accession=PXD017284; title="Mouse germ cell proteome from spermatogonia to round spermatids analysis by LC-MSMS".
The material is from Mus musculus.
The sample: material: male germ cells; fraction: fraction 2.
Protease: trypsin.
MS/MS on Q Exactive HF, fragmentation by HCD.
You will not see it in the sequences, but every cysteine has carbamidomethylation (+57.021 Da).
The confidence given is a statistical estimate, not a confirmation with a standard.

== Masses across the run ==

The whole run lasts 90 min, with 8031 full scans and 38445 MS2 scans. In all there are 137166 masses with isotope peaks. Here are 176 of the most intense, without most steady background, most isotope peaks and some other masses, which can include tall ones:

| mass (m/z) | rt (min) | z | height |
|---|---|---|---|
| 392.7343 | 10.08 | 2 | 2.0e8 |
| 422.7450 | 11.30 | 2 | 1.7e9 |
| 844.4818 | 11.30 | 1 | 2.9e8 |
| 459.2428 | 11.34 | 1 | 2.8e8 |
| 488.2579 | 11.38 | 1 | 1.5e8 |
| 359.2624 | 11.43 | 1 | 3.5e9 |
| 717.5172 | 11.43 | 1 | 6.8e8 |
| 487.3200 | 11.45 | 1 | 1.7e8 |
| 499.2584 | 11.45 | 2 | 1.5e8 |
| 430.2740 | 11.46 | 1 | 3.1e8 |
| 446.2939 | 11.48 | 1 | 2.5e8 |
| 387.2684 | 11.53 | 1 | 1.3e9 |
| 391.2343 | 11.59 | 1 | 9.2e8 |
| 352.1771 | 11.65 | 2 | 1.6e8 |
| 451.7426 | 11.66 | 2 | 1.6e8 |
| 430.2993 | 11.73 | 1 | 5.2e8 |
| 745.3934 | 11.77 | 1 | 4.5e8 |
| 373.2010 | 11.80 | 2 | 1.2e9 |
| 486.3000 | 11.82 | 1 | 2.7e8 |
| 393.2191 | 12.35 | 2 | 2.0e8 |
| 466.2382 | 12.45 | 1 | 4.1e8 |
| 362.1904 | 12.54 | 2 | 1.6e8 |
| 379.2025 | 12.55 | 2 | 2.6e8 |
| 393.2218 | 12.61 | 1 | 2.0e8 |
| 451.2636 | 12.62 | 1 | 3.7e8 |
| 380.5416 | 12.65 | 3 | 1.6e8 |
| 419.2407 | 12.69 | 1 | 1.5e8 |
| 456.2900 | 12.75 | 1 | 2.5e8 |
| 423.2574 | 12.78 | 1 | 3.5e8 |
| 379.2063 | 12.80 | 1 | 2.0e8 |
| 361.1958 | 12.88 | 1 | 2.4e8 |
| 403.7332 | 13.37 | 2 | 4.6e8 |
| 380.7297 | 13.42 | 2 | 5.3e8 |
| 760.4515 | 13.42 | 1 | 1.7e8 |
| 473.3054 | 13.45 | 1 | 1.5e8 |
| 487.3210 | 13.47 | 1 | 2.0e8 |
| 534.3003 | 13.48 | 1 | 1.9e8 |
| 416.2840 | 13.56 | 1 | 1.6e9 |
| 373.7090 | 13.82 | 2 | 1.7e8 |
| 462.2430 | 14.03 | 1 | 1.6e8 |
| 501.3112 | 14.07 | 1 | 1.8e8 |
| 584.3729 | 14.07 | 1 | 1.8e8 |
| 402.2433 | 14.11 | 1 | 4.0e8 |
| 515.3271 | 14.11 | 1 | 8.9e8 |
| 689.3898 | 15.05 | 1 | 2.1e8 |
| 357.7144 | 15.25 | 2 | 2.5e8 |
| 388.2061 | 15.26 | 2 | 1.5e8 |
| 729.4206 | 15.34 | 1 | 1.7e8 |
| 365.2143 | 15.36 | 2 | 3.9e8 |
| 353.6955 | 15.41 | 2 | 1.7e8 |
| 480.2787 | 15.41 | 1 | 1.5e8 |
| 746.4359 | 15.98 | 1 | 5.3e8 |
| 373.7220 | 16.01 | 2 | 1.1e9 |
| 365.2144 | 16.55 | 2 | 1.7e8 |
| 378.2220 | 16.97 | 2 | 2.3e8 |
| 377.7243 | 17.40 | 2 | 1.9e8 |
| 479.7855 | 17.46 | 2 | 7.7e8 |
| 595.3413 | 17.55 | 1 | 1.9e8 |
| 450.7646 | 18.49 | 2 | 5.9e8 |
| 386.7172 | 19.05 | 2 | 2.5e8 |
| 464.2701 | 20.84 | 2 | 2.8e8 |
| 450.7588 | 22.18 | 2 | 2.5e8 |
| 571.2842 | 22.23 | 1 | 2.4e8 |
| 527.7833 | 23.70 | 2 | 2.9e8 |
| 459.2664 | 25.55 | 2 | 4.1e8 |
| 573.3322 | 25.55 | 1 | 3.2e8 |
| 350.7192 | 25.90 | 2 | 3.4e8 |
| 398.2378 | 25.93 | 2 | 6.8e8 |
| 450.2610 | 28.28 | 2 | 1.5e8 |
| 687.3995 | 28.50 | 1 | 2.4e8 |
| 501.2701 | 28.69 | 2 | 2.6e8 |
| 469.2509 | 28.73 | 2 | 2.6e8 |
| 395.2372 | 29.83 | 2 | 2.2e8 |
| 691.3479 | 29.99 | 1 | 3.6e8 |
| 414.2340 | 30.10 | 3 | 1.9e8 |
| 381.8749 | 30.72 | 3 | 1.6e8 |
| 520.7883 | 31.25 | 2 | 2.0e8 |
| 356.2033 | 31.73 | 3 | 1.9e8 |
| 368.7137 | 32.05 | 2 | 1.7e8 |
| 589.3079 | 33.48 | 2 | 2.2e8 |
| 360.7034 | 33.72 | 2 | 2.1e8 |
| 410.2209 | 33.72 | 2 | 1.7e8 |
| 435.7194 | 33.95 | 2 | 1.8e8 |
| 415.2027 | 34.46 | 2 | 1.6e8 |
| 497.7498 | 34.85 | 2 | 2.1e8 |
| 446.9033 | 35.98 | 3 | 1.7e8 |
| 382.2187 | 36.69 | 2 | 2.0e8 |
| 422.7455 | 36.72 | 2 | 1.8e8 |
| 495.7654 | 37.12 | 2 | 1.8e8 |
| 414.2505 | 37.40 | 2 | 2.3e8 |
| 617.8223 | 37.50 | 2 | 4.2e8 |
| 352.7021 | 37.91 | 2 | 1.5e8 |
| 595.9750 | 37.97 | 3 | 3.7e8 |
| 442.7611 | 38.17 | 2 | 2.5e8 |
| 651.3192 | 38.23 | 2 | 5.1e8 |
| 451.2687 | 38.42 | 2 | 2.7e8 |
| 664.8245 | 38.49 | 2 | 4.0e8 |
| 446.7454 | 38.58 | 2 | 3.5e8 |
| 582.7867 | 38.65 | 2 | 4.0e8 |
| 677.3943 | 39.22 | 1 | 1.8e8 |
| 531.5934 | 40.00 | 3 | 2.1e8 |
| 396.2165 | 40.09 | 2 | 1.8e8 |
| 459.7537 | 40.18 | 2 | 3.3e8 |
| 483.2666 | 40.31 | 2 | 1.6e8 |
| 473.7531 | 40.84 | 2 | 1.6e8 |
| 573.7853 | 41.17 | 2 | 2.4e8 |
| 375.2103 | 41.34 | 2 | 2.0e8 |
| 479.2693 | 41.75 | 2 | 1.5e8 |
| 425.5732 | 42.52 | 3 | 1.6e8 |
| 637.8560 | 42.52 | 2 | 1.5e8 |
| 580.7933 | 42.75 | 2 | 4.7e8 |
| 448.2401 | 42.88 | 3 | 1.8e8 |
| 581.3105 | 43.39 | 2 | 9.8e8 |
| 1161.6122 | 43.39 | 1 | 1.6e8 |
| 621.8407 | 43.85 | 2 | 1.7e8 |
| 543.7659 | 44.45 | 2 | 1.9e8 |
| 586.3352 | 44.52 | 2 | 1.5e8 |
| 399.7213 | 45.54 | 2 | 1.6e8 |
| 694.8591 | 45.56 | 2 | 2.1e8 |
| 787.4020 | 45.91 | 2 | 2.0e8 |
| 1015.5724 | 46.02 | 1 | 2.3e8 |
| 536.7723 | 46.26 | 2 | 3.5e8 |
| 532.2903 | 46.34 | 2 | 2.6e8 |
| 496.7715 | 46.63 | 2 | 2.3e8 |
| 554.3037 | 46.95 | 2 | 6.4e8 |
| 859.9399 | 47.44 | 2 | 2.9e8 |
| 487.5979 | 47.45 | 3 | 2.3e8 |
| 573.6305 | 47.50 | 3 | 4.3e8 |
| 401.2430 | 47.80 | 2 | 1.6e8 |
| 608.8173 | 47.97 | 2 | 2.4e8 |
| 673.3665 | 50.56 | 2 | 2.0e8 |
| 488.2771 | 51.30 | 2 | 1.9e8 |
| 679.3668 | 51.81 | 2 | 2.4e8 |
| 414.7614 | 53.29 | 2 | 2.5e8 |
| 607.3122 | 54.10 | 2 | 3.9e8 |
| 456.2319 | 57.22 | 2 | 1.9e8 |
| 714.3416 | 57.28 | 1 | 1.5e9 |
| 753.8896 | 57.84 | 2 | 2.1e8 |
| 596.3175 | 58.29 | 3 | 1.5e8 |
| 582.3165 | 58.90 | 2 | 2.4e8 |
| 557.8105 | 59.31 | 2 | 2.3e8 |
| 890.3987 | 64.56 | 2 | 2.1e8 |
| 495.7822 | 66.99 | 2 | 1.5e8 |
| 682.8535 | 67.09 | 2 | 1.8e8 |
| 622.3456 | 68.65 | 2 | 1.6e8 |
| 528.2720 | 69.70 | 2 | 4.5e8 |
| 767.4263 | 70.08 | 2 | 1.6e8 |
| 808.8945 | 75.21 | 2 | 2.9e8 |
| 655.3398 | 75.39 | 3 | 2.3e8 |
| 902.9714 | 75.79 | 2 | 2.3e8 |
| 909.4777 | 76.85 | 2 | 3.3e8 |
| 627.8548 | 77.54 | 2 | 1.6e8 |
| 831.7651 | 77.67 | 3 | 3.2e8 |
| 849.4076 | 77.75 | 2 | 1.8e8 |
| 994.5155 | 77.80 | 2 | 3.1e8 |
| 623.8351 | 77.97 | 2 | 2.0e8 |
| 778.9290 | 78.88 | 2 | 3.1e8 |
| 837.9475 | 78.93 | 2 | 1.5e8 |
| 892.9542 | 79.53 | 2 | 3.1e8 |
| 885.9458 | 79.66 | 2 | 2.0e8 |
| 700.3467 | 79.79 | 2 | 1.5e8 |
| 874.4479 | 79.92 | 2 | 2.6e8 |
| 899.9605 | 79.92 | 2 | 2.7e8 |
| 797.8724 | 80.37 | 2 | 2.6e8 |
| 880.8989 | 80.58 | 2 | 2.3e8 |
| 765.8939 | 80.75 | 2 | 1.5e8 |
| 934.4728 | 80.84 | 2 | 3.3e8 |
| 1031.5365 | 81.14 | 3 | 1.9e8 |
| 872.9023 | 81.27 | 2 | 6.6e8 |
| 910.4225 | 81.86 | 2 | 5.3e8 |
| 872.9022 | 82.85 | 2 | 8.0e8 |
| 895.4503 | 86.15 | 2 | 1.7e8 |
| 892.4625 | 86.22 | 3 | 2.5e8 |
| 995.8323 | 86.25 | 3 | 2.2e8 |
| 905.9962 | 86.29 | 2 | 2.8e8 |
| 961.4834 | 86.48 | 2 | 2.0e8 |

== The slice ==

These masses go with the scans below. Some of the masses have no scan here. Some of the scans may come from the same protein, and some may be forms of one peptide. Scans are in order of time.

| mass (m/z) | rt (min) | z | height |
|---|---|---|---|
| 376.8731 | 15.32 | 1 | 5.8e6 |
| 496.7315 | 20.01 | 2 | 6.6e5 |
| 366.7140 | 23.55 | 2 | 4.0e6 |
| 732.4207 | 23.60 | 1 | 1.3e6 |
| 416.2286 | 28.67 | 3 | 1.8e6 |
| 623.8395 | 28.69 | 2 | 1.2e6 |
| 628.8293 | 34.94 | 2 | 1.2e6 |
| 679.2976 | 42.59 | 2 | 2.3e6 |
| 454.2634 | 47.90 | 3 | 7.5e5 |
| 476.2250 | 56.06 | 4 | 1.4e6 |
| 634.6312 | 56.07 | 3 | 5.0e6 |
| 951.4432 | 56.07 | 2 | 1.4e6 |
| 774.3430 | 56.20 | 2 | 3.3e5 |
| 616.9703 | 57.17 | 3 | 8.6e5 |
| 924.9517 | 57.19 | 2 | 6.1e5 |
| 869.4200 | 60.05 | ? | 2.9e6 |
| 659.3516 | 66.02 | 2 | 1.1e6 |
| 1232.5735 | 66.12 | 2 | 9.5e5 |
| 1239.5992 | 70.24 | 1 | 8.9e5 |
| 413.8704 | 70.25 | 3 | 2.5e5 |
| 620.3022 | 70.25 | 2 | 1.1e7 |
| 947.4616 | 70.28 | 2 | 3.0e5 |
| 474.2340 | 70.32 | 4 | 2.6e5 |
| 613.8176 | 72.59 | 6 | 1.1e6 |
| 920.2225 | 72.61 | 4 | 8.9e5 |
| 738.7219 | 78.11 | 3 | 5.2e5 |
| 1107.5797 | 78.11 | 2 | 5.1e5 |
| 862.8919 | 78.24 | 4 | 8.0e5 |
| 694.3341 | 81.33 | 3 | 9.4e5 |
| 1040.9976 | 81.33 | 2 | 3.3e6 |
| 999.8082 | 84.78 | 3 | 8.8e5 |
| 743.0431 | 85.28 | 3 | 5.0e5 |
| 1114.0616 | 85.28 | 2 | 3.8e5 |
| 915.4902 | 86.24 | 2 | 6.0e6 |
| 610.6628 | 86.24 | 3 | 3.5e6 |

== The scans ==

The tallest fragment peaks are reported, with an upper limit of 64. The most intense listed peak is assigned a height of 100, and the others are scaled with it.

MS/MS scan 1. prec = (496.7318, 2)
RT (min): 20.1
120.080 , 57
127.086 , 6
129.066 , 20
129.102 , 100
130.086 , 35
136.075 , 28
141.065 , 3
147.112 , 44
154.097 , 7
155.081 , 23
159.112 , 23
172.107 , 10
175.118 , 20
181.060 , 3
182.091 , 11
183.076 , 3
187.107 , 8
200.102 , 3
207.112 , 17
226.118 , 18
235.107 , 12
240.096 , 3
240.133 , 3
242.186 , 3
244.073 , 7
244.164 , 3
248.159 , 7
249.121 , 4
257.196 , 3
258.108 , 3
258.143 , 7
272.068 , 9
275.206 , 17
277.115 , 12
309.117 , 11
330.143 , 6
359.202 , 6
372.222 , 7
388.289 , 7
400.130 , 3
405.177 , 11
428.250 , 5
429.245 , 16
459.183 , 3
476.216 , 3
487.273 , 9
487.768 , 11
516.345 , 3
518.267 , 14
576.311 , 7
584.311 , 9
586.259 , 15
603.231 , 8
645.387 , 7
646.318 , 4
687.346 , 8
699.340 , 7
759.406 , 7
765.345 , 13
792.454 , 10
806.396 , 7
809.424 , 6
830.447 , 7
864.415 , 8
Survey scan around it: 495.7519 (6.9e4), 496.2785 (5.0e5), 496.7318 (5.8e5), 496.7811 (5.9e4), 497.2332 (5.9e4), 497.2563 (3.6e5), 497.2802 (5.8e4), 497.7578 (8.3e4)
Peptide call: QCQFGPQK (confidence 99%)
Protein: DNA repair and recombination protein RAD54B (Rad54b, Q6PFE3)
Explained peaks: imm(F) = 120.080 | y1-18 = 129.102 | y1-17 = 130.086 | y1 = 147.112 | y2-17 = 258.143 | b2-17 = 272.068 | y3 = 372.222 | b3-17 = 400.130 | y4 = 429.245 | y5 = 576.311 | b5-18 = 603.231 | y6-17 = 687.346
Looks chimeric with: QAFEQIKK [z=2] - b2 = 200.102 | y2 = 275.206 | y3 = 388.289 | b4 = 476.216 | y4 = 516.345 | y5 = 645.387 | y6 = 792.454

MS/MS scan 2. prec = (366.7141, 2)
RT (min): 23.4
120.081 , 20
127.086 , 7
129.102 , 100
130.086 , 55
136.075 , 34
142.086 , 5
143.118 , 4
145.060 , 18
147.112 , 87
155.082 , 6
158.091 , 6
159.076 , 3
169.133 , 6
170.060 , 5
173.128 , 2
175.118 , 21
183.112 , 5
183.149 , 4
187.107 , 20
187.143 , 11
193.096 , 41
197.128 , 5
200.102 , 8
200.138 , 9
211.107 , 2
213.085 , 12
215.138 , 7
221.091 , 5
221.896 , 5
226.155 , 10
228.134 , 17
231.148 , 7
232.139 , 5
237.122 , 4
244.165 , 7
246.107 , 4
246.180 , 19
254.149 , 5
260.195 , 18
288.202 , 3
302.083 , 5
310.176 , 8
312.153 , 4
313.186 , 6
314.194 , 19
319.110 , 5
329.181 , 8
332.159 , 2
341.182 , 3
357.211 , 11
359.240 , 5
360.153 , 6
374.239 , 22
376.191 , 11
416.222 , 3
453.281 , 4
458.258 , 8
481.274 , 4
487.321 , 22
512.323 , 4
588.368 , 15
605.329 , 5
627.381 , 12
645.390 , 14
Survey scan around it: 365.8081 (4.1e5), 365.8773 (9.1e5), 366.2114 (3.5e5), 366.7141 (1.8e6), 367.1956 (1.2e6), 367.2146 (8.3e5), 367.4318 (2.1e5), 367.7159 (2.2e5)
Peptide call: SGTLNLK (confidence 99%)
Protein: RNA cytidine acetyltransferase (Nat10, Q8K224)
Explained peaks: y1-18 = 129.102 | y1-17 = 130.086 | b2 = 145.060 | y1 = 147.112 | y4^2 = 244.165 | b3 = 246.107 | y2 = 260.195 | y6-18^2 = 314.194 | int(TLN) = 329.181 | b4-18 = 341.182 | y3-17 = 357.211 | y3 = 374.239 | y4 = 487.321 | y5 = 588.368 | y6-18 = 627.381 | y6 = 645.390

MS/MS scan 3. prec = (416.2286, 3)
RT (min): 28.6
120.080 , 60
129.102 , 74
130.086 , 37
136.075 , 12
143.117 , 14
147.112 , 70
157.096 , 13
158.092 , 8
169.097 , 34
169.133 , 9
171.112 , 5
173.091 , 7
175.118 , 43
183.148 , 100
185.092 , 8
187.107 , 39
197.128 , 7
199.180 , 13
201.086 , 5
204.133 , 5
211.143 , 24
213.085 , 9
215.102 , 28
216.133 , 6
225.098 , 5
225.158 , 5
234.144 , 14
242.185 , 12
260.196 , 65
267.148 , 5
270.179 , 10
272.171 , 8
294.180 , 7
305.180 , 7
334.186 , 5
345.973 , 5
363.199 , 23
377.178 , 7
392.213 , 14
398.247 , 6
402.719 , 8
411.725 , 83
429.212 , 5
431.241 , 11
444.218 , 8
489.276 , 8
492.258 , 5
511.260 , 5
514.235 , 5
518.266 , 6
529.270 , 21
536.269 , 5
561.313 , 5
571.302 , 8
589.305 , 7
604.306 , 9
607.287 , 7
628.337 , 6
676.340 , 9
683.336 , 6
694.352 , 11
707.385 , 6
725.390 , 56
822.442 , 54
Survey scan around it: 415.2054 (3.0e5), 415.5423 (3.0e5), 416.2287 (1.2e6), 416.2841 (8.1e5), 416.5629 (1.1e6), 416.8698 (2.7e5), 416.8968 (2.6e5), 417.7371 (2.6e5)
Peptide call: VDPLPPVHSASK (confidence 99%)
Protein: DNA repair and recombination protein RAD54B (Rad54b, Q6PFE3)
Explained peaks: y1-18 = 129.102 | y1-17 = 130.086 | y1 = 147.112 | int(PV-28) = 169.133 | int(PL-28) = 183.148 | int(DP-28) = 185.092 | a2 = 187.107 | int(PV) = 197.128 | int(PL) = 211.143 | int(DP) = 213.085 | b2 = 215.102 | y2-18 = 216.133 | int(HS) = 225.098 | y2 = 234.144 | int(PPV) = 294.180 | y3 = 305.180 | int(PVH) = 334.186 | y7^2 = 363.199 | y4 = 392.213 | y8-18^2 = 402.719 | y8^2 = 411.725 | int(PPVH) = 431.241 | int(PVHSA) = 492.258 | y5-18 = 511.260 | int(PPVHS) = 518.266 | y5 = 529.270 | int(PPVHSA) = 589.305 | y6 = 628.337 | y7-18 = 707.385 | y7 = 725.390 | y8 = 822.442

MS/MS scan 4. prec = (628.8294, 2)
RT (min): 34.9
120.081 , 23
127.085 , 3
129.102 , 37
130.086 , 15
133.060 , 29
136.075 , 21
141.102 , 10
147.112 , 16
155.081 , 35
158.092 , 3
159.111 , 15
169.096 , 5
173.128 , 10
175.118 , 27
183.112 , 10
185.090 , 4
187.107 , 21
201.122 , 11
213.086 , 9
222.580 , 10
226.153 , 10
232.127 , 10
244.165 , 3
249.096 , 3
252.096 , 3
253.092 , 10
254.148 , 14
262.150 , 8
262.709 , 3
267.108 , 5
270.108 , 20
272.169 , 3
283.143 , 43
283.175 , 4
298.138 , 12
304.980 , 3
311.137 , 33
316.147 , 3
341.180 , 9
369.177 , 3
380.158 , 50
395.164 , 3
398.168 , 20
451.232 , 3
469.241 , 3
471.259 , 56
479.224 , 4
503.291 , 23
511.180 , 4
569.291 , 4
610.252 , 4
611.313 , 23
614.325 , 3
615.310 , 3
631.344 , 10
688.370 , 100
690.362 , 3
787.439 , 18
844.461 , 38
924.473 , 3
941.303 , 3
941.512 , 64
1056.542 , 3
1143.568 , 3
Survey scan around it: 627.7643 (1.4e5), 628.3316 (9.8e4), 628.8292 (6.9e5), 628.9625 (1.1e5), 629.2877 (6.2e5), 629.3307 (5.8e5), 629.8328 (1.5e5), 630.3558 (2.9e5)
Peptide call: LSDPGVGQGALSR (confidence 99%)
Protein: Non-receptor tyrosine-protein kinase TYK2 (Tyk2, Q9R117)
Explained peaks: int(PG-28) = 127.085 | int(PG) = 155.081 | y1-17 = 158.092 | a2 = 173.128 | y1 = 175.118 | b2-18 = 183.112 | int(DP-28) = 185.090 | b2 = 201.122 | int(DP) = 213.086 | int(PGV) = 254.148 | y2 = 262.150 | int(DPG) = 270.108 | b3-18 = 298.138 | b3 = 316.147 | int(DPGV) = 369.177 | y10^2 = 471.259 | y5 = 503.291 | b6 = 569.291 | y6-17 = 614.325 | y6 = 631.344 | y7 = 688.370 | y8 = 787.439 | y9 = 844.461 | y10 = 941.512 | y11 = 1056.542 | y12 = 1143.568

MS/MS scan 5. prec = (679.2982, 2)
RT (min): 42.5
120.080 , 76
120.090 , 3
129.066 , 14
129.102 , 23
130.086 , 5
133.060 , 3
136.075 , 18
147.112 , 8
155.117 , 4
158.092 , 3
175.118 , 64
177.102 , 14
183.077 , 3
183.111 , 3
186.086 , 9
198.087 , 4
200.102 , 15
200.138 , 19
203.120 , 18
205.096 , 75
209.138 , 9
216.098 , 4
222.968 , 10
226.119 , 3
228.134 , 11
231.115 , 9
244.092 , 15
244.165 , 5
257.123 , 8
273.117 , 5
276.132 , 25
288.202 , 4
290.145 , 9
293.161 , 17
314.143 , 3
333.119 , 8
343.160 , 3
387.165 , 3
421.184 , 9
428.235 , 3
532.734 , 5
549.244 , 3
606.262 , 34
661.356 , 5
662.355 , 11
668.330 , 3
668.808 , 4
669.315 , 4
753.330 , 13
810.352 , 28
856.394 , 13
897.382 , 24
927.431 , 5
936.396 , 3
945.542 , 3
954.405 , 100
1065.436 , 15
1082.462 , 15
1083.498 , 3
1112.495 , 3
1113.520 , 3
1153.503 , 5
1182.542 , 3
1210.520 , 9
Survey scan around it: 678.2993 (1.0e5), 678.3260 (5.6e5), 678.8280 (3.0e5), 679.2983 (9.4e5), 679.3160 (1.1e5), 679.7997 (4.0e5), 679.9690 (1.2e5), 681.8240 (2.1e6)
Peptide call: FGAQGSGFGQMDR (confidence 99%)
Protein: E3 ubiquitin-protein ligase TRIM71 (Trim71, Q1PSW8)
Explained peaks: imm(F) = 120.080 | int(GA) = 129.066 | y1-17 = 158.092 | y1 = 175.118 | a2 = 177.102 | int(QG) = 186.086 | int(AQ) = 200.102 | b2 = 205.096 | int(GAQ) = 257.123 | y2-17 = 273.117 | b3 = 276.132 | y2 = 290.145 | int(GAQG) = 314.143 | b4-17 = 387.165 | y3 = 421.184 | y10-18^2 = 532.734 | y4 = 549.244 | y5 = 606.262 | y6 = 753.330 | y7 = 810.352 | y8 = 897.382 | y9-18 = 936.396 | y9 = 954.405 | y10-17 = 1065.436 | y10 = 1082.462 | y11 = 1153.503 | y12 = 1210.520

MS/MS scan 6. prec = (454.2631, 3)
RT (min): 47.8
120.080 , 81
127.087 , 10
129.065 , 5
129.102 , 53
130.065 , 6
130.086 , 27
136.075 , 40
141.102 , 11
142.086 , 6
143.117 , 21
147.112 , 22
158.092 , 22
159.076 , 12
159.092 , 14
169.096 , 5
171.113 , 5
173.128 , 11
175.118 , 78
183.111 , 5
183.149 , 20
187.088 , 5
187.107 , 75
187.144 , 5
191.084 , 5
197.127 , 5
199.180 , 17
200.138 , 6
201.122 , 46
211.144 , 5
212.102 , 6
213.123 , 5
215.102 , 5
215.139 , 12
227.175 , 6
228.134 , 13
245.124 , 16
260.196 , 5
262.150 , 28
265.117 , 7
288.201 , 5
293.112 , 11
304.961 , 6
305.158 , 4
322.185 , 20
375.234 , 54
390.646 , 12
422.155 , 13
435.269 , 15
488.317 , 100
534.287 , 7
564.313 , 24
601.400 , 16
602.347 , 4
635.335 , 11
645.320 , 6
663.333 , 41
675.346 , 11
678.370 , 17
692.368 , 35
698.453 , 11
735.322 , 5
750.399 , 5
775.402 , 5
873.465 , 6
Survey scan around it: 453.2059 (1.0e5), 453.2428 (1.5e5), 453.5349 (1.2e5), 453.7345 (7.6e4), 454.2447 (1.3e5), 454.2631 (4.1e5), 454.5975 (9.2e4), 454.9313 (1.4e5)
Peptide call: KIYEEPIIISR (confidence 99%)
Protein: DNA repair and recombination protein RAD54B (Rad54b, Q6PFE3)
Explained peaks: imm(Y) = 136.075 | y1-17 = 158.092 | y1 = 175.118 | y2-17 = 245.124 | y2 = 262.150 | y3 = 375.234 | int(YEE) = 422.155 | y4 = 488.317 | b4 = 534.287 | y5 = 601.400 | a5 = 635.335 | b5-18 = 645.320 | b5 = 663.333 | y6 = 698.453 | b7 = 873.465

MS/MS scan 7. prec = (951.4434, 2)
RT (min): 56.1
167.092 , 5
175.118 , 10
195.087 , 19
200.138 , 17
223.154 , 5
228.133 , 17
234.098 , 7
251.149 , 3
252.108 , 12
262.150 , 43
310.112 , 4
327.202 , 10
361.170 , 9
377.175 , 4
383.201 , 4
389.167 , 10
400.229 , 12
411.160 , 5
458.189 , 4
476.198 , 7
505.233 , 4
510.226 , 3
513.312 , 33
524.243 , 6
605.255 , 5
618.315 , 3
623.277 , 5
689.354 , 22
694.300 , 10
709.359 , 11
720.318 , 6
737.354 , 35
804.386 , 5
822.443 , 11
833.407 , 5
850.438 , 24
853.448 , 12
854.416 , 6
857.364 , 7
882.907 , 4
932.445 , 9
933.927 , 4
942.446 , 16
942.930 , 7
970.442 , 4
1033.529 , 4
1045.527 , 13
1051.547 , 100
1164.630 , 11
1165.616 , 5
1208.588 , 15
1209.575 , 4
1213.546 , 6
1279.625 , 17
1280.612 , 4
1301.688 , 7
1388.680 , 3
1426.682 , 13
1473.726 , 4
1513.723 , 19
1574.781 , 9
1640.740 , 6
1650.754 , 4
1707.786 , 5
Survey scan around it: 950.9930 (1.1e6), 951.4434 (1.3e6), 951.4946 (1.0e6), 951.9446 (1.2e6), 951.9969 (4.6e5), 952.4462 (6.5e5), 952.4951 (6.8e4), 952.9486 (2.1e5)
Peptide call: HGGHSFAYLQDALQDSR (confidence 99%)
Protein: E3 ubiquitin-protein ligase TRIM71 (Trim71, Q1PSW8)
Explained peaks: a2 = 167.092 | y1 = 175.118 | b2 = 195.087 | b3-18 = 234.098 | b3 = 252.108 | y2 = 262.150 | a4 = 361.170 | y3 = 377.175 | b4 = 389.167 | b5-18 = 458.189 | b5 = 476.198 | y4 = 505.233 | b6-18 = 605.255 | y5 = 618.315 | b6 = 623.277 | y6 = 689.354 | b7 = 694.300 | y7 = 804.386 | y15^2 = 854.416 | b8 = 857.364 | y16^2 = 882.907 | y8 = 932.445 | p-18^2 = 942.446 | p-17^2 = 942.930 | b9 = 970.442 | y9 = 1045.527 | y10 = 1208.588 | b11 = 1213.546 | y11 = 1279.625 | y12 = 1426.682 | y13 = 1513.723 | b15 = 1640.740 | y15 = 1707.786
Looks chimeric with: NLVTGDHIPTPQDLPQR [z=2] - b2 = 228.133 | b3 = 327.202 | y3 = 400.229 | y4 = 513.312 | b7 = 737.354 | b8 = 850.438 | y7 = 853.448 | y9 = 1051.547 | y10 = 1164.630 | y11 = 1301.688 | b13 = 1388.680 | y14 = 1574.781

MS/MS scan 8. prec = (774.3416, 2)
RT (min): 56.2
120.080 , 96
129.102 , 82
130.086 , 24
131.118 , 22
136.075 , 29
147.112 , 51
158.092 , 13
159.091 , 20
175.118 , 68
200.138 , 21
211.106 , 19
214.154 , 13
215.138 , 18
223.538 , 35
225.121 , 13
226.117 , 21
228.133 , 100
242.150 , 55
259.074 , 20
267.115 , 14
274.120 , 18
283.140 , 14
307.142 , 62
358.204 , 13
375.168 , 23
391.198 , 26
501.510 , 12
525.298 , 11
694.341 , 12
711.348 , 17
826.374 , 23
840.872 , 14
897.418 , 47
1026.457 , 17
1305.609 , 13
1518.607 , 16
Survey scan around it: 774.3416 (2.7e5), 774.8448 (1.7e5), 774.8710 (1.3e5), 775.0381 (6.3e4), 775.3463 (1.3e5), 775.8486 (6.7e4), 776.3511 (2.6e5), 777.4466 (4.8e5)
Peptide call: VQM(ox)FEAN(deam)GSFLCK (confidence 99%)
Protein: E3 ubiquitin-protein ligase TRIM71 (Trim71, Q1PSW8)
Explained peaks: imm(F) = 120.080 | y1-18 = 129.102 | y1-17 = 130.086 | y1 = 147.112 | a2 = 200.138 | b2-17 = 211.106 | b2 = 228.133 | int(LC) = 274.120 | y2 = 307.142 | b3 = 375.168 | y6 = 711.348 | y7 = 826.374 | y8 = 897.418 | y9 = 1026.457

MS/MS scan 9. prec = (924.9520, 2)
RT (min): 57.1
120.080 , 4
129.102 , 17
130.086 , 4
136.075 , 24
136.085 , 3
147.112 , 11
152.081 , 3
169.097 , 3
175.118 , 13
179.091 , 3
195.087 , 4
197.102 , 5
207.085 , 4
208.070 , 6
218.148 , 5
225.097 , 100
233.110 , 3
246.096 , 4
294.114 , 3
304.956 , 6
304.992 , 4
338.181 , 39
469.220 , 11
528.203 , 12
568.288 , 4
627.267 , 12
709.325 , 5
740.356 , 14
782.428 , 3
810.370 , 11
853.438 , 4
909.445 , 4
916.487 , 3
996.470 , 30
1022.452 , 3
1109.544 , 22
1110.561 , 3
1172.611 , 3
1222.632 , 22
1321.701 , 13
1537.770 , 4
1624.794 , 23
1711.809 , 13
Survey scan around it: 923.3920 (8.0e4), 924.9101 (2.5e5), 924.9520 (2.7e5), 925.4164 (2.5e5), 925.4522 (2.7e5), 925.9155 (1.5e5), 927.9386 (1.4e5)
Peptide call: HSSTDVLLSVTGEQYGR (confidence 98%)
Protein: Stromal cell-derived factor 2 (Sdf2, Q9DCT5)
Explained peaks: imm(Y) = 136.075 | y1 = 175.118 | a2 = 197.102 | b2-18 = 207.085 | b2 = 225.097 | b3-18 = 294.114 | b5 = 528.203 | b6 = 627.267 | y6 = 709.325 | b7 = 740.356 | y7 = 810.370 | b8 = 853.438 | y8 = 909.445 | y9 = 996.470 | y10 = 1109.544 | y11 = 1222.632 | y12 = 1321.701 | y14 = 1537.770 | y15 = 1624.794 | y16 = 1711.809

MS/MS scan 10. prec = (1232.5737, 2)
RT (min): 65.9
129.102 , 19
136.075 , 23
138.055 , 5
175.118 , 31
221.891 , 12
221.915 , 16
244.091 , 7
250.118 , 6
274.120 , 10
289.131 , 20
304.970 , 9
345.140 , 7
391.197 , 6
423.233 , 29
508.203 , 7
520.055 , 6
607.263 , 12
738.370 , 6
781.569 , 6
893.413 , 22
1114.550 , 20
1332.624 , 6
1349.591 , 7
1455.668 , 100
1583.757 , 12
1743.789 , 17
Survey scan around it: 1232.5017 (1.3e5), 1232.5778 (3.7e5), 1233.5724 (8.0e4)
Peptide call: VTENYLCKPEDNVYSIDFTR at M+1 (confidence 90%)
Protein: Protein unc-119 homolog B (Unc119b, Q8C4B4)
Explained peaks: imm(Y) = 136.075 | y1 = 175.118 | int(EN) = 244.091 | int(LC) = 274.120 | int(CK) = 289.131 | int(TEN) = 345.140 | int(NYL) = 391.197 | y3 = 423.233 | int(TENY) = 508.203 | b5 = 607.263 | y6 = 738.370 | y9 = 1114.550 | b11 = 1349.591 | y12 = 1455.668 | y13 = 1583.757 | y14 = 1743.789

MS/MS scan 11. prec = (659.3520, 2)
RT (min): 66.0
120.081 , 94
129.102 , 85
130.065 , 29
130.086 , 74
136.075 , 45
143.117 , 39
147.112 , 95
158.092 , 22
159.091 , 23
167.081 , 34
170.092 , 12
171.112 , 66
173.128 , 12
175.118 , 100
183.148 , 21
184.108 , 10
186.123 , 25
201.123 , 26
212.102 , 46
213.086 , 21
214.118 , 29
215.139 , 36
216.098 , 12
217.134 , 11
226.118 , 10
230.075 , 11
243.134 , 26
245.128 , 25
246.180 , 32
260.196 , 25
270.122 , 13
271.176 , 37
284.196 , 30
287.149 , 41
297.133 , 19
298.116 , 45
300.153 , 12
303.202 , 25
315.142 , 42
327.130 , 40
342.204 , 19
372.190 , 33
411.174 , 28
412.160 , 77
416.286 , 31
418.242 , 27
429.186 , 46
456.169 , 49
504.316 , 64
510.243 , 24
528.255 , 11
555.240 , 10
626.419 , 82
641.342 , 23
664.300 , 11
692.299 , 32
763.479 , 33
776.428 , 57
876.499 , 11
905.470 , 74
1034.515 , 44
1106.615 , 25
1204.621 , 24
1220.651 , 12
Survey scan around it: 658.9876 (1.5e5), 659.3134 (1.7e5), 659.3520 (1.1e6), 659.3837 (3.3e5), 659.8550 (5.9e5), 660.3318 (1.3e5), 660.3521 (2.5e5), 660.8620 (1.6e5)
Peptide call: LGLEEGTNPFIK (confidence 99%)
Protein: Non-receptor tyrosine-protein kinase TYK2 (Tyk2, Q9R117)
Explained peaks: imm(F) = 120.081 | y1-18 = 129.102 | y1-17 = 130.086 | a2 = 143.117 | y1 = 147.112 | b2 = 171.112 | y2 = 260.196 | b3 = 284.196 | int(GLE) = 300.153 | y4 = 504.316 | y7 = 776.428 | y8 = 905.470 | y9 = 1034.515 | y11 = 1204.621

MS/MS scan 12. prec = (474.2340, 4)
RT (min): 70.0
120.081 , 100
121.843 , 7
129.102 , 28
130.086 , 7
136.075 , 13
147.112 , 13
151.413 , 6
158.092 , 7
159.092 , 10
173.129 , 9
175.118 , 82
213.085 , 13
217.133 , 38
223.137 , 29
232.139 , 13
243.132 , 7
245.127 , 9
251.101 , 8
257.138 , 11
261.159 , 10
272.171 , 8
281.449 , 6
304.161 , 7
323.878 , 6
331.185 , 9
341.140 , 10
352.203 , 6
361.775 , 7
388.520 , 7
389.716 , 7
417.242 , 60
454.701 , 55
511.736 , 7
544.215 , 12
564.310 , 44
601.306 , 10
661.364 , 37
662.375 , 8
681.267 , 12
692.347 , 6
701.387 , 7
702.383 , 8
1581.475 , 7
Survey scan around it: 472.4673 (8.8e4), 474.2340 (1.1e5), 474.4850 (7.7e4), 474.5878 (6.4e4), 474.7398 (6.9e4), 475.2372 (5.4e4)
Peptide call: HFSGDHLNLPDPFLER (confidence 99%)
Protein: DNA repair and recombination protein RAD54B (Rad54b, Q6PFE3)
Explained peaks: imm(F) = 120.081 | y1-17 = 158.092 | y1 = 175.118 | int(PD) = 213.085 | int(PF-28) = 217.133 | int(LE) = 243.132 | int(PF) = 245.127 | a2 = 257.138 | int(FL) = 261.159 | y2 = 304.161 | y5^2 = 331.185 | b6^2 = 341.140 | y3 = 417.242 | b8^2 = 454.701 | b5 = 544.215 | y4 = 564.310 | y5 = 661.364 | b6 = 681.267

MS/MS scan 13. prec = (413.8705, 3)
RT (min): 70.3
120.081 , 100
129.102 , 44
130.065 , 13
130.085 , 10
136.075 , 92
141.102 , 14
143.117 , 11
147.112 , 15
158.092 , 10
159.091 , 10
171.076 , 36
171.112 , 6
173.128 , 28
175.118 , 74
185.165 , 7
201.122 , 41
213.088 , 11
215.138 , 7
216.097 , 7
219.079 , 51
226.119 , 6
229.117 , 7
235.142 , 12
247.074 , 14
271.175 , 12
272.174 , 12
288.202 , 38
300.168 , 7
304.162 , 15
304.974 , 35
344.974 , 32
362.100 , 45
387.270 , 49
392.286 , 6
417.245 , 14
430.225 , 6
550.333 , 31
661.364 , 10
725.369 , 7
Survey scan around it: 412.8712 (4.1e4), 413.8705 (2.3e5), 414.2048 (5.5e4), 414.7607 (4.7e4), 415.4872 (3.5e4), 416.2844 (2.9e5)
Peptide call: DMDLSQYVIR (confidence 99%)
Protein: RNA cytidine acetyltransferase (Nat10, Q8K224)
Explained peaks: imm(Y) = 136.075 | y1-17 = 158.092 | int(LS-28) = 173.128 | y1 = 175.118 | int(LS) = 201.122 | int(SQ) = 216.097 | a2 = 219.079 | int(DL) = 229.117 | b2 = 247.074 | y2-17 = 271.175 | y2 = 288.202 | b3 = 362.100 | y3 = 387.270 | y4 = 550.333 | y5-17 = 661.364

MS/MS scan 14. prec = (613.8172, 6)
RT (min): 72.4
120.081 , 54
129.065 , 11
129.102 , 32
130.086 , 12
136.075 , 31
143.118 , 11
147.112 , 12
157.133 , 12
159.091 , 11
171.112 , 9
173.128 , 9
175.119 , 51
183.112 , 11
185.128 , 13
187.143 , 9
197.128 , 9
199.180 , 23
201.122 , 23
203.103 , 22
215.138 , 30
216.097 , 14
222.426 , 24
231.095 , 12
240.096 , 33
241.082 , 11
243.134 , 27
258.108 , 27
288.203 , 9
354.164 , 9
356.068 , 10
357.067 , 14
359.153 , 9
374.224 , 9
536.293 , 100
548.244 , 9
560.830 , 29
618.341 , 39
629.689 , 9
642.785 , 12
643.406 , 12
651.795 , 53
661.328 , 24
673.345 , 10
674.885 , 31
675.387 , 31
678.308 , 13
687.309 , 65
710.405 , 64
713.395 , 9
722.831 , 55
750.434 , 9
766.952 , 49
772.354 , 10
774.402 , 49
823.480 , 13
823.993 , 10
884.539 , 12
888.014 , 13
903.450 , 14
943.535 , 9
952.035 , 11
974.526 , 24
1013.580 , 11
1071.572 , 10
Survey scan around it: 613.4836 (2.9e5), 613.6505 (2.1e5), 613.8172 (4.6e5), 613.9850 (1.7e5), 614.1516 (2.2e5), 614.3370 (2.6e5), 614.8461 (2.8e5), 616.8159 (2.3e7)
Peptide call: RQGPPHTPDDGSGAAVTEQELLALDTIRPEHVLR at M+2 (confidence 99%)
Protein: Protein unc-119 homolog B (Unc119b, Q8C4B4)
Explained peaks: int(GA) = 129.065 | int(AV-28) = 143.118 | int(LA-28) = 157.133 | int(AV) = 171.112 | int(VT-28) = 173.128 | y1 = 175.119 | int(VT-18) = 183.112 | int(LA) = 185.128 | int(TI-28) = 187.143 | int(TI-18) = 197.128 | int(VT) = 201.122 | int(TE-28) = 203.103 | int(TI) = 215.138 | int(SGA) = 216.097 | int(TE) = 231.095 | int(EQ-18) = 240.096 | int(EL) = 243.134 | int(EQ) = 258.108 | y2 = 288.203 | int(TEQ) = 359.153 | y9^3 = 374.224 | b5 = 536.293 | int(PHTPD) = 548.244 | y9^2 = 560.830 | y10^2 = 618.341 | b13-18^2 = 642.785 | b13^2 = 651.795 | b6 = 673.345 | y11^2 = 674.885 | y11^2 M+1 = 675.387 | b14-18^2 = 678.308 | b14^2 = 687.309 | y12^2 = 710.405 | b15^2 = 722.831 | y6 = 750.434 | y13^2 = 766.952 | b16^2 = 772.354 | b7 = 774.402 | y14^2 = 823.480 | y15^2 = 888.014 | y16-17^2 = 943.535 | y16^2 = 952.035

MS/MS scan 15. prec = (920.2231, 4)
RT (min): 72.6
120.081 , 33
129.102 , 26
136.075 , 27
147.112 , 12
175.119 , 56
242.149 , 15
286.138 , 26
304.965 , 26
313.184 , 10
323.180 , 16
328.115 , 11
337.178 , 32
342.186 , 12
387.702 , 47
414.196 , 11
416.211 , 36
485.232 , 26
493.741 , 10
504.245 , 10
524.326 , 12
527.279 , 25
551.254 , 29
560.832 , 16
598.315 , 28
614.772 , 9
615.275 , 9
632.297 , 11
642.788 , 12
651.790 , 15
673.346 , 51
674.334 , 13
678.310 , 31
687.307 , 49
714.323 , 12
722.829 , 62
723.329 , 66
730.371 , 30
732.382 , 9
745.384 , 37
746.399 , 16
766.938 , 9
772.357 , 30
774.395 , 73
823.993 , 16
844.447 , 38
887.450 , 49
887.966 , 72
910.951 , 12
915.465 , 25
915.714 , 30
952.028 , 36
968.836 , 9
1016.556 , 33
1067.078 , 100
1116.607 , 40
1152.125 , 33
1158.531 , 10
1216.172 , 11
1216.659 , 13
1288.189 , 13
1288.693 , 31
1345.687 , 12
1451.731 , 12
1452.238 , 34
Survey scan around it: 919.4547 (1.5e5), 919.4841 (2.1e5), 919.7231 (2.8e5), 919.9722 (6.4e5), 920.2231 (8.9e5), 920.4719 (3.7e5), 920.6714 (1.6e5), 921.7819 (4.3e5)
Peptide call: RQGPPHTPDDGSGAAVTEQELLALDTIRPEHVLR at M+2 (confidence 99%)
Protein: Protein unc-119 homolog B (Unc119b, Q8C4B4)
Explained peaks: y1 = 175.119 | int(AAV) = 242.149 | b6^2 = 337.178 | b3 = 342.186 | b7^2 = 387.702 | b9-17^2 = 485.232 | b9^2 = 493.741 | y4 = 524.326 | b10^2 = 551.254 | y9^2 = 560.832 | b12-17^2 = 614.772 | b12-17^2 M+1 = 615.275 | b13-18^2 = 642.788 | b13^2 = 651.790 | b6 = 673.346 | b14-18^2 = 678.310 | b14^2 = 687.307 | b15-17^2 = 714.323 | b15^2 = 722.829 | b15^2 M+1 = 723.329 | a7 = 746.399 | y13^2 = 766.938 | b16^2 = 772.357 | b7 = 774.395 | p-17^4 = 915.465 | p-17^4 M+1 = 915.714 | y16^2 = 952.028 | y17^2 = 1016.556 | y18^2 = 1067.078 | y19^2 = 1116.607 | y20^2 = 1152.125 | b11 = 1158.531 | y22^2 = 1216.172 | y24^2 = 1288.189 | y24^2 M+1 = 1288.693 | y25^2 = 1345.687 | y27^2 = 1451.731 | y27^2 M+1 = 1452.238

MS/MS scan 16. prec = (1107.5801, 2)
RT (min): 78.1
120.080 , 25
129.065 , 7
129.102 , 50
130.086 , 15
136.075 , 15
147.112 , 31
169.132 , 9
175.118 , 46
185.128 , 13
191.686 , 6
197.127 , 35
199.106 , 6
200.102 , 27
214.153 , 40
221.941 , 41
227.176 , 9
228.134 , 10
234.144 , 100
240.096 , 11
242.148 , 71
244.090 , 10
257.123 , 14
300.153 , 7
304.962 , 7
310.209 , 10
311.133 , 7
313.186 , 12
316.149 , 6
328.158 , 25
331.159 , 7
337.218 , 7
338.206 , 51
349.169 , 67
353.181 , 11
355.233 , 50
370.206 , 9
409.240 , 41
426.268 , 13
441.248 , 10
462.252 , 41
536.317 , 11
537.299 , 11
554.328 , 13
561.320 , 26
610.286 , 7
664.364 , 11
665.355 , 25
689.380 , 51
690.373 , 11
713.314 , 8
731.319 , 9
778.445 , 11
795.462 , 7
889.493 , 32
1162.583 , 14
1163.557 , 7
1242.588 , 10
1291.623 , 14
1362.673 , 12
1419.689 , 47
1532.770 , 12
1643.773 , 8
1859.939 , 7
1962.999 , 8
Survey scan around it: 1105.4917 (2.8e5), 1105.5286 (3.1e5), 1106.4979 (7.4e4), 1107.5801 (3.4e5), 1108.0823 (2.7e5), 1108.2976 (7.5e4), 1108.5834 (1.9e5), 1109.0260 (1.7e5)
Peptide call: QLLAQQLGAESADSIGAVLN(deam)SK (confidence 99%)
Protein: N(6)-adenosine-methyltransferase non-catalytic subunit METTL14 (Mettl14, Q3UIK4)
Explained peaks: int(GA) = 129.065 | y1-18 = 129.102 | y1-17 = 130.086 | y1 = 147.112 | int(LA) = 185.128 | int(AQ) = 200.102 | a2 = 214.153 | int(LL) = 227.176 | int(GAV) = 228.134 | y2 = 234.144 | b2 = 242.148 | int(QQ) = 257.123 | int(LAQ) = 313.186 | int(DSI) = 316.149 | int(AQQ) = 328.158 | y3-18 = 331.159 | b3-18 = 337.218 | b3-17 = 338.206 | y3 = 349.169 | b3 = 355.233 | int(QQL) = 370.206 | b4-17 = 409.240 | b4 = 426.268 | y4 = 462.252 | b5-18 = 536.317 | b5-17 = 537.299 | b5 = 554.328 | y5 = 561.320 | b6-18 = 664.364 | b6-17 = 665.355 | y7 = 689.380 | b7-17 = 778.445 | b7 = 795.462 | y9 = 889.493 | y12 = 1162.583 | y13 = 1291.623 | y14 = 1362.673 | y15 = 1419.689 | y16 = 1532.770 | y19 = 1859.939 | b20-18 = 1962.999

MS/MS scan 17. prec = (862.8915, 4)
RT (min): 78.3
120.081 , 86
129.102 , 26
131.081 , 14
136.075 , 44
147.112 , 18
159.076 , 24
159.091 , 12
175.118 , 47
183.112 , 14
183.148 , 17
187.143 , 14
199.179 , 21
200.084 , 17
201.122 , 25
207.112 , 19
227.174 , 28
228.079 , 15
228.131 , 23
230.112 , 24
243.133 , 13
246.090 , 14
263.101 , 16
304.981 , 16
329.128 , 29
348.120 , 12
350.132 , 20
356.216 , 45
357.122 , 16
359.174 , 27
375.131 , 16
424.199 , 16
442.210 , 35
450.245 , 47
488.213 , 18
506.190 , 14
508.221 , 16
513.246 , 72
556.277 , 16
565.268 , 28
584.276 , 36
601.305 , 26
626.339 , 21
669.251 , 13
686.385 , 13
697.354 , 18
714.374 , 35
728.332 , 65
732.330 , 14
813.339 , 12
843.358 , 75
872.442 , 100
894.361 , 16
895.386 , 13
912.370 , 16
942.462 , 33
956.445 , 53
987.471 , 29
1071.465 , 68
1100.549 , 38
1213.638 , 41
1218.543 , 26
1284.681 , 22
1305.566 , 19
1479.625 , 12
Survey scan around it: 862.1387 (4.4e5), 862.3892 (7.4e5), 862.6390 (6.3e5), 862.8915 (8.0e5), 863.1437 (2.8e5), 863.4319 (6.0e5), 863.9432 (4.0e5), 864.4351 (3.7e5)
Peptide call: SAAEM(ox)YGSVPEHPSPSPLLSSSFDLDYDFQR at M+3 (confidence 99%)
Protein: Heterogeneous nuclear ribonucleoproteins C1/C2 (Hnrnpc, Q9Z204)
Explained peaks: imm(F) = 120.081 | a2 = 131.081 | imm(Y) = 136.075 | b2 = 159.076 | y1 = 175.118 | b3 = 230.112 | int(AEM(ox)) = 348.120 | int(SFD) = 350.132 | y3 = 450.245 | b5 = 506.190 | y4 = 565.268 | b6 = 669.251 | y5 = 728.332 | b16-18^2 = 813.339 | y6 = 843.358 | b9-18 = 894.361 | b9 = 912.370 | y7 = 956.445 | y8 = 1071.465 | y9 = 1218.543 | y10 = 1305.566 | y12 = 1479.625

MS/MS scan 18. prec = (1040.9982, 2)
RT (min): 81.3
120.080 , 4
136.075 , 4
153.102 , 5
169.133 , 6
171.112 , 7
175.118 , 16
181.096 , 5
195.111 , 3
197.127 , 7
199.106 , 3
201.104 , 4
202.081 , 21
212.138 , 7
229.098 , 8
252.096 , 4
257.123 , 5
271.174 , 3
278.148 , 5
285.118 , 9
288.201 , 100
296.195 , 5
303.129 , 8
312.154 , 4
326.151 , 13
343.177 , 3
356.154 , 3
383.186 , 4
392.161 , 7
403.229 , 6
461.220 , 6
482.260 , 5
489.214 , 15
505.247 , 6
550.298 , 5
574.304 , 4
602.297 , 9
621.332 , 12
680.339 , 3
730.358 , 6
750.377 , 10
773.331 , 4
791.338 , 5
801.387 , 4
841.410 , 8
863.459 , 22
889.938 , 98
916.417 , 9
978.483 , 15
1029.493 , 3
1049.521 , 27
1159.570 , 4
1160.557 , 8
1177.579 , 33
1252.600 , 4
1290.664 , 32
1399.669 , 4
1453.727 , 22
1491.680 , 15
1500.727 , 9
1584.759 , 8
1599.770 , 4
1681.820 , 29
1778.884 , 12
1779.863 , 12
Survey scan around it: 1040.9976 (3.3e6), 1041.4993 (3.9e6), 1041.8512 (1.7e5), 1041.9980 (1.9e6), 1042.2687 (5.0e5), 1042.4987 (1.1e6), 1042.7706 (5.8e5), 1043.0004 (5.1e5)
Peptide call: SNTPPMYLQADIEAFDIR (confidence 99%)
Protein: N(6)-adenosine-methyltransferase non-catalytic subunit METTL14 (Mettl14, Q3UIK4)
Explained peaks: imm(F) = 120.080 | imm(Y) = 136.075 | y1 = 175.118 | int(TP-18) = 181.096 | int(PP) = 195.111 | int(TP) = 199.106 | int(PM-28) = 201.104 | b2 = 202.081 | int(PM) = 229.098 | y2-17 = 271.174 | b3-18 = 285.118 | y2 = 288.201 | b3 = 303.129 | int(PPM) = 326.151 | int(PMY) = 392.161 | y3 = 403.229 | int(PPMY) = 489.214 | int(PMYL) = 505.247 | y4 = 550.298 | int(PPMYL) = 602.297 | y5 = 621.332 | int(PPMYLQ) = 730.358 | y6 = 750.377 | b7-18 = 773.331 | b7 = 791.338 | y14^2 = 841.410 | y7 = 863.459 | y15^2 = 889.938 | y8 = 978.483 | y9 = 1049.521 | y10-18 = 1159.570 | y10-17 = 1160.557 | y10 = 1177.579 | y11 = 1290.664 | y12 = 1453.727 | y13 = 1584.759 | y14 = 1681.820 | y15 = 1778.884
Looks chimeric with: VADPVVTFCETVVETSSLK [z=2] - b2 = 171.112 | b5 = 482.260 | y11 = 1252.600 | y12 = 1399.669 | y13 = 1500.727

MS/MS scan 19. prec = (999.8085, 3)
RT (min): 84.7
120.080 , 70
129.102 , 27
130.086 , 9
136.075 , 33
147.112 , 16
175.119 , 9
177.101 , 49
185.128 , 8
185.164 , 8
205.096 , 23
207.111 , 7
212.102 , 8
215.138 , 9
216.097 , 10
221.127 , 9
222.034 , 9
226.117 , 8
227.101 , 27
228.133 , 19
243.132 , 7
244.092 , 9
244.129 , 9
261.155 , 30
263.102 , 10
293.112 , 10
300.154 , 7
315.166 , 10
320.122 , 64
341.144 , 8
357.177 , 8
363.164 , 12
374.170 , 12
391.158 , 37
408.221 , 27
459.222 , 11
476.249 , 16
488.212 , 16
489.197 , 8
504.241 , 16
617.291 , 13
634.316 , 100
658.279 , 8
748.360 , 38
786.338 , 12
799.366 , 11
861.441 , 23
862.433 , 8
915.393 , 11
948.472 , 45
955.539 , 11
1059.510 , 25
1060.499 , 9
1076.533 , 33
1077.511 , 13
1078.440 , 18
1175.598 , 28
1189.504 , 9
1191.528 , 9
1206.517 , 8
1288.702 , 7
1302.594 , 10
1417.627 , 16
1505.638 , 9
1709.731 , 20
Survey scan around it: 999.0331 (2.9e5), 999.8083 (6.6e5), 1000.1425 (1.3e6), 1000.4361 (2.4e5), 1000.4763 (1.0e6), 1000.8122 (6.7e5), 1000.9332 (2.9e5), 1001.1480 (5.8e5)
Peptide call: GFDALQYQEHLDYEIVQSLNPEFNK (confidence 99%)
Protein: RNA cytidine acetyltransferase (Nat10, Q8K224)
Explained peaks: imm(F) = 120.080 | y1-18 = 129.102 | y1-17 = 130.086 | imm(Y) = 136.075 | y1 = 147.112 | a2 = 177.101 | int(AL) = 185.128 | b2 = 205.096 | int(NP) = 212.102 | int(EI-28) = 215.138 | int(QS) = 216.097 | int(PE) = 227.101 | int(VQ) = 228.133 | int(EI) = 243.132 | y2-17 = 244.129 | y2 = 261.155 | int(FD) = 263.102 | int(YE) = 293.112 | int(DAL) = 300.154 | int(VQS) = 315.166 | b3 = 320.122 | int(NPE) = 341.144 | a4 = 363.164 | int(PEF) = 374.170 | b4 = 391.158 | y3 = 408.221 | a5 = 476.249 | int(NPEF) = 488.212 | b5 = 504.241 | y5-17 = 617.291 | y5 = 634.316 | y6 = 748.360 | y7 = 861.441 | y8 = 948.472 | y9-17 = 1059.510 | y9 = 1076.533 | y10 = 1175.598 | b11 = 1302.594 | b12 = 1417.627 | b14 = 1709.731

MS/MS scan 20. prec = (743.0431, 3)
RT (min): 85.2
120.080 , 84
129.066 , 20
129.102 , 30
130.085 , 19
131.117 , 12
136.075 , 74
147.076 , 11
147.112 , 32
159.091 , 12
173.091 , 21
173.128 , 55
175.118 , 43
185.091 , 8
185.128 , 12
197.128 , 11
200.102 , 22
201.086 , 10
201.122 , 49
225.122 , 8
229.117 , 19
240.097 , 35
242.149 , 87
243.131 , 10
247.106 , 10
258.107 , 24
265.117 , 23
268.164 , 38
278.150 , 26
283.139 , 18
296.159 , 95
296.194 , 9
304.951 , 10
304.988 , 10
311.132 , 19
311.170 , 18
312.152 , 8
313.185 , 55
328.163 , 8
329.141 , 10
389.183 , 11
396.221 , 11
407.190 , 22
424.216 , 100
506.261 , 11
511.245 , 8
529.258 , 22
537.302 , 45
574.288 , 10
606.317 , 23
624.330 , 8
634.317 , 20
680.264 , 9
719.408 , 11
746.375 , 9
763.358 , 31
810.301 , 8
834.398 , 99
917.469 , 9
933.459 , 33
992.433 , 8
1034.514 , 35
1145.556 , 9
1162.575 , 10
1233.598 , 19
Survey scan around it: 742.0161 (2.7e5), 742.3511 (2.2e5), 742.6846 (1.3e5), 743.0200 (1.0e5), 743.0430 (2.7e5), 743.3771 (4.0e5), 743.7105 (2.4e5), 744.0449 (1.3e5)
Peptide call: (pyro)-QALQLSIEQAQTVAEQVEMK (confidence 99%)
Protein: E3 ubiquitin-protein ligase TRIM71 (Trim71, Q1PSW8)
Explained peaks: y1-18 = 129.102 | y1-17 = 130.085 | y1 = 147.112 | int(AE-28) = 173.091 | int(LS-28) = 173.128 | int(AL) = 185.128 | int(QA) = 200.102 | int(AE) = 201.086 | int(LS) = 201.122 | int(IE-18) = 225.122 | int(VE) = 229.117 | int(EQ-18) = 240.097 | int(LQ) = 242.149 | int(IE) = 243.131 | int(EQ) = 258.107 | a3 = 268.164 | y2 = 278.150 | b3 = 296.159 | int(EQA-18) = 311.132 | int(ALQ) = 313.185 | int(EQA) = 329.141 | y3-18 = 389.183 | a4 = 396.221 | y3 = 407.190 | b4 = 424.216 | y4 = 506.261 | b5 = 537.302 | b6-18 = 606.317 | b6 = 624.330 | y5 = 634.317 | b7-18 = 719.408 | y6 = 763.358 | y7 = 834.398 | y8 = 933.459 | y9 = 1034.514 | y10-17 = 1145.556 | y10 = 1162.575 | y11 = 1233.598

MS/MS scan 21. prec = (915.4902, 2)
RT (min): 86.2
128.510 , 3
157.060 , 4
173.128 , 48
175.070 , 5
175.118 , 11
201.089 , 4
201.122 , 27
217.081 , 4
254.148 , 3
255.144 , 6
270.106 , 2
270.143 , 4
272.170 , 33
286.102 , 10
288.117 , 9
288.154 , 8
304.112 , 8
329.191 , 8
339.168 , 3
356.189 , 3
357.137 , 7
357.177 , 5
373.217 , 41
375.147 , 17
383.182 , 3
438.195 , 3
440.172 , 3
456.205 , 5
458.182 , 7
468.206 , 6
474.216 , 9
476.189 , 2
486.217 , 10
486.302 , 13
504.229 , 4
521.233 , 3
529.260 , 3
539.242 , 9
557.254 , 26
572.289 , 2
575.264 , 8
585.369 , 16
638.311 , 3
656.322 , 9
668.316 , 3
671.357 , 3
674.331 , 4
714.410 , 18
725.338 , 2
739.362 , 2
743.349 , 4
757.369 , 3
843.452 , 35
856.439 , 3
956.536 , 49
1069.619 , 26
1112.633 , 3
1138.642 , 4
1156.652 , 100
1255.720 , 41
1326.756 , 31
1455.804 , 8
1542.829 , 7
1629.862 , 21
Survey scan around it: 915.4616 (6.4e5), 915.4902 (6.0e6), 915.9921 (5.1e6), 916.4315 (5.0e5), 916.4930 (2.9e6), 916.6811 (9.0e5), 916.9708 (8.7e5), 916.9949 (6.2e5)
Peptide call: TVSSEAVSLLEEVITPR (confidence 99%)
Protein: RNA cytidine acetyltransferase (Nat10, Q8K224)
Explained peaks: int(SS-18) = 157.060 | a2 = 173.128 | int(SS) = 175.070 | y1 = 175.118 | b2 = 201.122 | int(SE) = 217.081 | y2-17 = 255.144 | int(SEA-18) = 270.106 | b3-18 = 270.143 | y2 = 272.170 | int(SSE-18) = 286.102 | int(SEA) = 288.117 | b3 = 288.154 | int(SSE) = 304.112 | y3-17 = 356.189 | b4-18 = 357.177 | y3 = 373.217 | int(SSEA) = 375.147 | b5-18 = 486.217 | y4 = 486.302 | b5 = 504.229 | b6-18 = 557.254 | b6 = 575.264 | y5 = 585.369 | b7-18 = 656.322 | b7 = 674.331 | y6 = 714.410 | b8-18 = 743.349 | y7 = 843.452 | b9-18 = 856.439 | y8 = 956.536 | y9 = 1069.619 | y10-18 = 1138.642 | y10 = 1156.652 | y11 = 1255.720 | y12 = 1326.756 | y13 = 1455.804 | y14 = 1542.829 | y15 = 1629.862

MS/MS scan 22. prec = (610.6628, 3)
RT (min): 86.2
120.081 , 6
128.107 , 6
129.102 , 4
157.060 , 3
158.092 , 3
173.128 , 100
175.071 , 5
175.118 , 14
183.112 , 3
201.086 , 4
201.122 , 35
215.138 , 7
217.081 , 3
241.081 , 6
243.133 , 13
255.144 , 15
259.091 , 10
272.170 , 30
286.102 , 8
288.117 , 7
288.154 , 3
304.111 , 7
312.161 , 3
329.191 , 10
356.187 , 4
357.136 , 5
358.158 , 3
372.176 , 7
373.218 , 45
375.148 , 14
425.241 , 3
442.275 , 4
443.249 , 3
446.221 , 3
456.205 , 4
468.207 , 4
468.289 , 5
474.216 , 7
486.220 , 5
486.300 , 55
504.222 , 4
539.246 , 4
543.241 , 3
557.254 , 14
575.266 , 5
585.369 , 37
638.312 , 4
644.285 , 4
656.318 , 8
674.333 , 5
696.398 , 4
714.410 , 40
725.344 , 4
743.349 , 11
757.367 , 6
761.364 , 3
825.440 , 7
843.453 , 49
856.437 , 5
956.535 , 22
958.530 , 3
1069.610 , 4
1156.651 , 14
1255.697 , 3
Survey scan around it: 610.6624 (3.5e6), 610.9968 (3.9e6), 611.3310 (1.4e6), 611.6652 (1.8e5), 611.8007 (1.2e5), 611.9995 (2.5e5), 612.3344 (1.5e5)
Same neutral mass as scan 21, in a different charge state and at about the same time. Shared peaks include scan 21's y3, y4, y5, y6, y7, y8, y9 and y10.
Peptide call: TVSSEAVSLLEEVITPR (confidence 99%)
Protein: RNA cytidine acetyltransferase (Nat10, Q8K224)
Explained peaks: int(SS-18) = 157.060 | y1-17 = 158.092 | a2 = 173.128 | int(SS) = 175.071 | y1 = 175.118 | b2-18 = 183.112 | int(EA) = 201.086 | b2 = 201.122 | int(IT) = 215.138 | int(SE) = 217.081 | int(EE-18) = 241.081 | int(LE) = 243.133 | y2-17 = 255.144 | int(EE) = 259.091 | y2 = 272.170 | int(SSE-18) = 286.102 | int(SEA) = 288.117 | b3 = 288.154 | int(SSE) = 304.111 | int(EEV) = 358.158 | int(LEE) = 372.176 | y3 = 373.218 | int(SSEA) = 375.148 | int(SLLE) = 443.249 | y4-18 = 468.289 | b5-18 = 486.220 | y4 = 486.300 | b6-18 = 557.254 | b6 = 575.266 | y5 = 585.369 | b7-18 = 656.318 | b7 = 674.333 | y6-18 = 696.398 | y6 = 714.410 | b8-18 = 743.349 | b8 = 761.364 | y7-18 = 825.440 | y7 = 843.453 | b9-18 = 856.437 | y8 = 956.535 | y9 = 1069.610 | y10 = 1156.651

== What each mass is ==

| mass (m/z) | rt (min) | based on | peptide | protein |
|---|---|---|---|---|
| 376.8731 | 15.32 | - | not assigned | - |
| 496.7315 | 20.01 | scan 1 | QCQFGPQK | Rad54b |
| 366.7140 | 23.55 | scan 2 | SGTLNLK | Nat10 |
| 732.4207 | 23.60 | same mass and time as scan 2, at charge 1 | SGTLNLK | Nat10 |
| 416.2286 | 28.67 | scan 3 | VDPLPPVHSASK | Rad54b |
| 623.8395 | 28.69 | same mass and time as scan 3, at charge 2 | VDPLPPVHSASK | Rad54b |
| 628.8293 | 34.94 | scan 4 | LSDPGVGQGALSR | Tyk2 |
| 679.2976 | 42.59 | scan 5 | FGAQGSGFGQMDR | Trim71 |
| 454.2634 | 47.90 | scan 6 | KIYEEPIIISR | Rad54b |
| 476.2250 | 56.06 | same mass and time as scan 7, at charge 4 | HGGHSFAYLQDALQDSR | Trim71 |
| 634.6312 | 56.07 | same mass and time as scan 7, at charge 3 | HGGHSFAYLQDALQDSR | Trim71 |
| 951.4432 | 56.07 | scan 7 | HGGHSFAYLQDALQDSR | Trim71 |
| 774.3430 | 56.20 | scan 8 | VQM(ox)FEAN(deam)GSFLCK | Trim71 |
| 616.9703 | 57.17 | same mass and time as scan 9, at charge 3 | HSSTDVLLSVTGEQYGR | Sdf2 |
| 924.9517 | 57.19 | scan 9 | HSSTDVLLSVTGEQYGR | Sdf2 |
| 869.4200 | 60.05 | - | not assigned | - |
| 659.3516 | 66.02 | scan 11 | LGLEEGTNPFIK | Tyk2 |
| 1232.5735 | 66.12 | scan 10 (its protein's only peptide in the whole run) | VTENYLCKPEDNVYSIDFTR at M+1 | Unc119b (rests on one peptide) |
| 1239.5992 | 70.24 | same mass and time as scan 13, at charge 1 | DMDLSQYVIR | Nat10 |
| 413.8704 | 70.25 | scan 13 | DMDLSQYVIR | Nat10 |
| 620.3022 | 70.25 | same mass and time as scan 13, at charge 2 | DMDLSQYVIR | Nat10 |
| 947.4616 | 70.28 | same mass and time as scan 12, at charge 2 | HFSGDHLNLPDPFLER | Rad54b |
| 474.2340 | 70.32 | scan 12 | HFSGDHLNLPDPFLER | Rad54b |
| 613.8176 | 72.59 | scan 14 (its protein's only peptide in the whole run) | RQGPPHTPDDGSGAAVTEQELLALDTIRPEHVLR at M+2 | Unc119b (rests on one peptide) |
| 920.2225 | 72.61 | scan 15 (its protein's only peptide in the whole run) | RQGPPHTPDDGSGAAVTEQELLALDTIRPEHVLR at M+2 | Unc119b (rests on one peptide) |
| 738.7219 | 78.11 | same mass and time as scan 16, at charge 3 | QLLAQQLGAESADSIGAVLN(deam)SK | Mettl14 |
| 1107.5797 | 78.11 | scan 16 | QLLAQQLGAESADSIGAVLN(deam)SK | Mettl14 |
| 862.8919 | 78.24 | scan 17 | SAAEM(ox)YGSVPEHPSPSPLLSSSFDLDYDFQR at M+3 | Hnrnpc |
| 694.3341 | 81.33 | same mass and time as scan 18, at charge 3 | SNTPPMYLQADIEAFDIR | Mettl14 |
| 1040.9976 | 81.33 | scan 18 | SNTPPMYLQADIEAFDIR | Mettl14 |
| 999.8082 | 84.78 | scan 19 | GFDALQYQEHLDYEIVQSLNPEFNK | Nat10 |
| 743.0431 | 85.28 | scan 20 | (pyro)-QALQLSIEQAQTVAEQVEMK | Trim71 |
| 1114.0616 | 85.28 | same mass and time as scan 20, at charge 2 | (pyro)-QALQLSIEQAQTVAEQVEMK | Trim71 |
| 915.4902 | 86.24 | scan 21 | TVSSEAVSLLEEVITPR | Nat10 |
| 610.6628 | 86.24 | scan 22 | TVSSEAVSLLEEVITPR | Nat10 |

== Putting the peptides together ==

- Scans 1, 3, 6 and 12: 4 peptides of DNA repair and recombination protein RAD54B (Rad54b, Q6PFE3). These scans cover residues 77-88, 468-478, 828-835 and 852-867 of its 886 residues.
- Scans 2, 13, 19, 21 and 22: 4 peptides of RNA cytidine acetyltransferase (Nat10, Q8K224). These scans cover residues 82-88, 329-353, 672-688 and 957-966 of its 1024 residues.
- Scans 4 and 11: 2 peptides of Non-receptor tyrosine-protein kinase TYK2 (Tyk2, Q9R117). These scans cover residues 742-766 of its 1184 residues.
- Scans 5, 7, 8 and 20: 4 peptides of E3 ubiquitin-protein ligase TRIM71 (Trim71, Q1PSW8). These scans cover residues 293-309, 324-343 and 805-830 of its 855 residues.
- Scans 10, 14 and 15: 2 peptides of Protein unc-119 homolog B (Unc119b, Q8C4B4). These scans cover residues 42-75 and 79-98 of its 251 residues.
- Scans 16 and 18: 2 peptides of N(6)-adenosine-methyltransferase non-catalytic subunit METTL14 (Mettl14, Q3UIK4). These scans cover residues 17-38 and 163-180 of its 456 residues.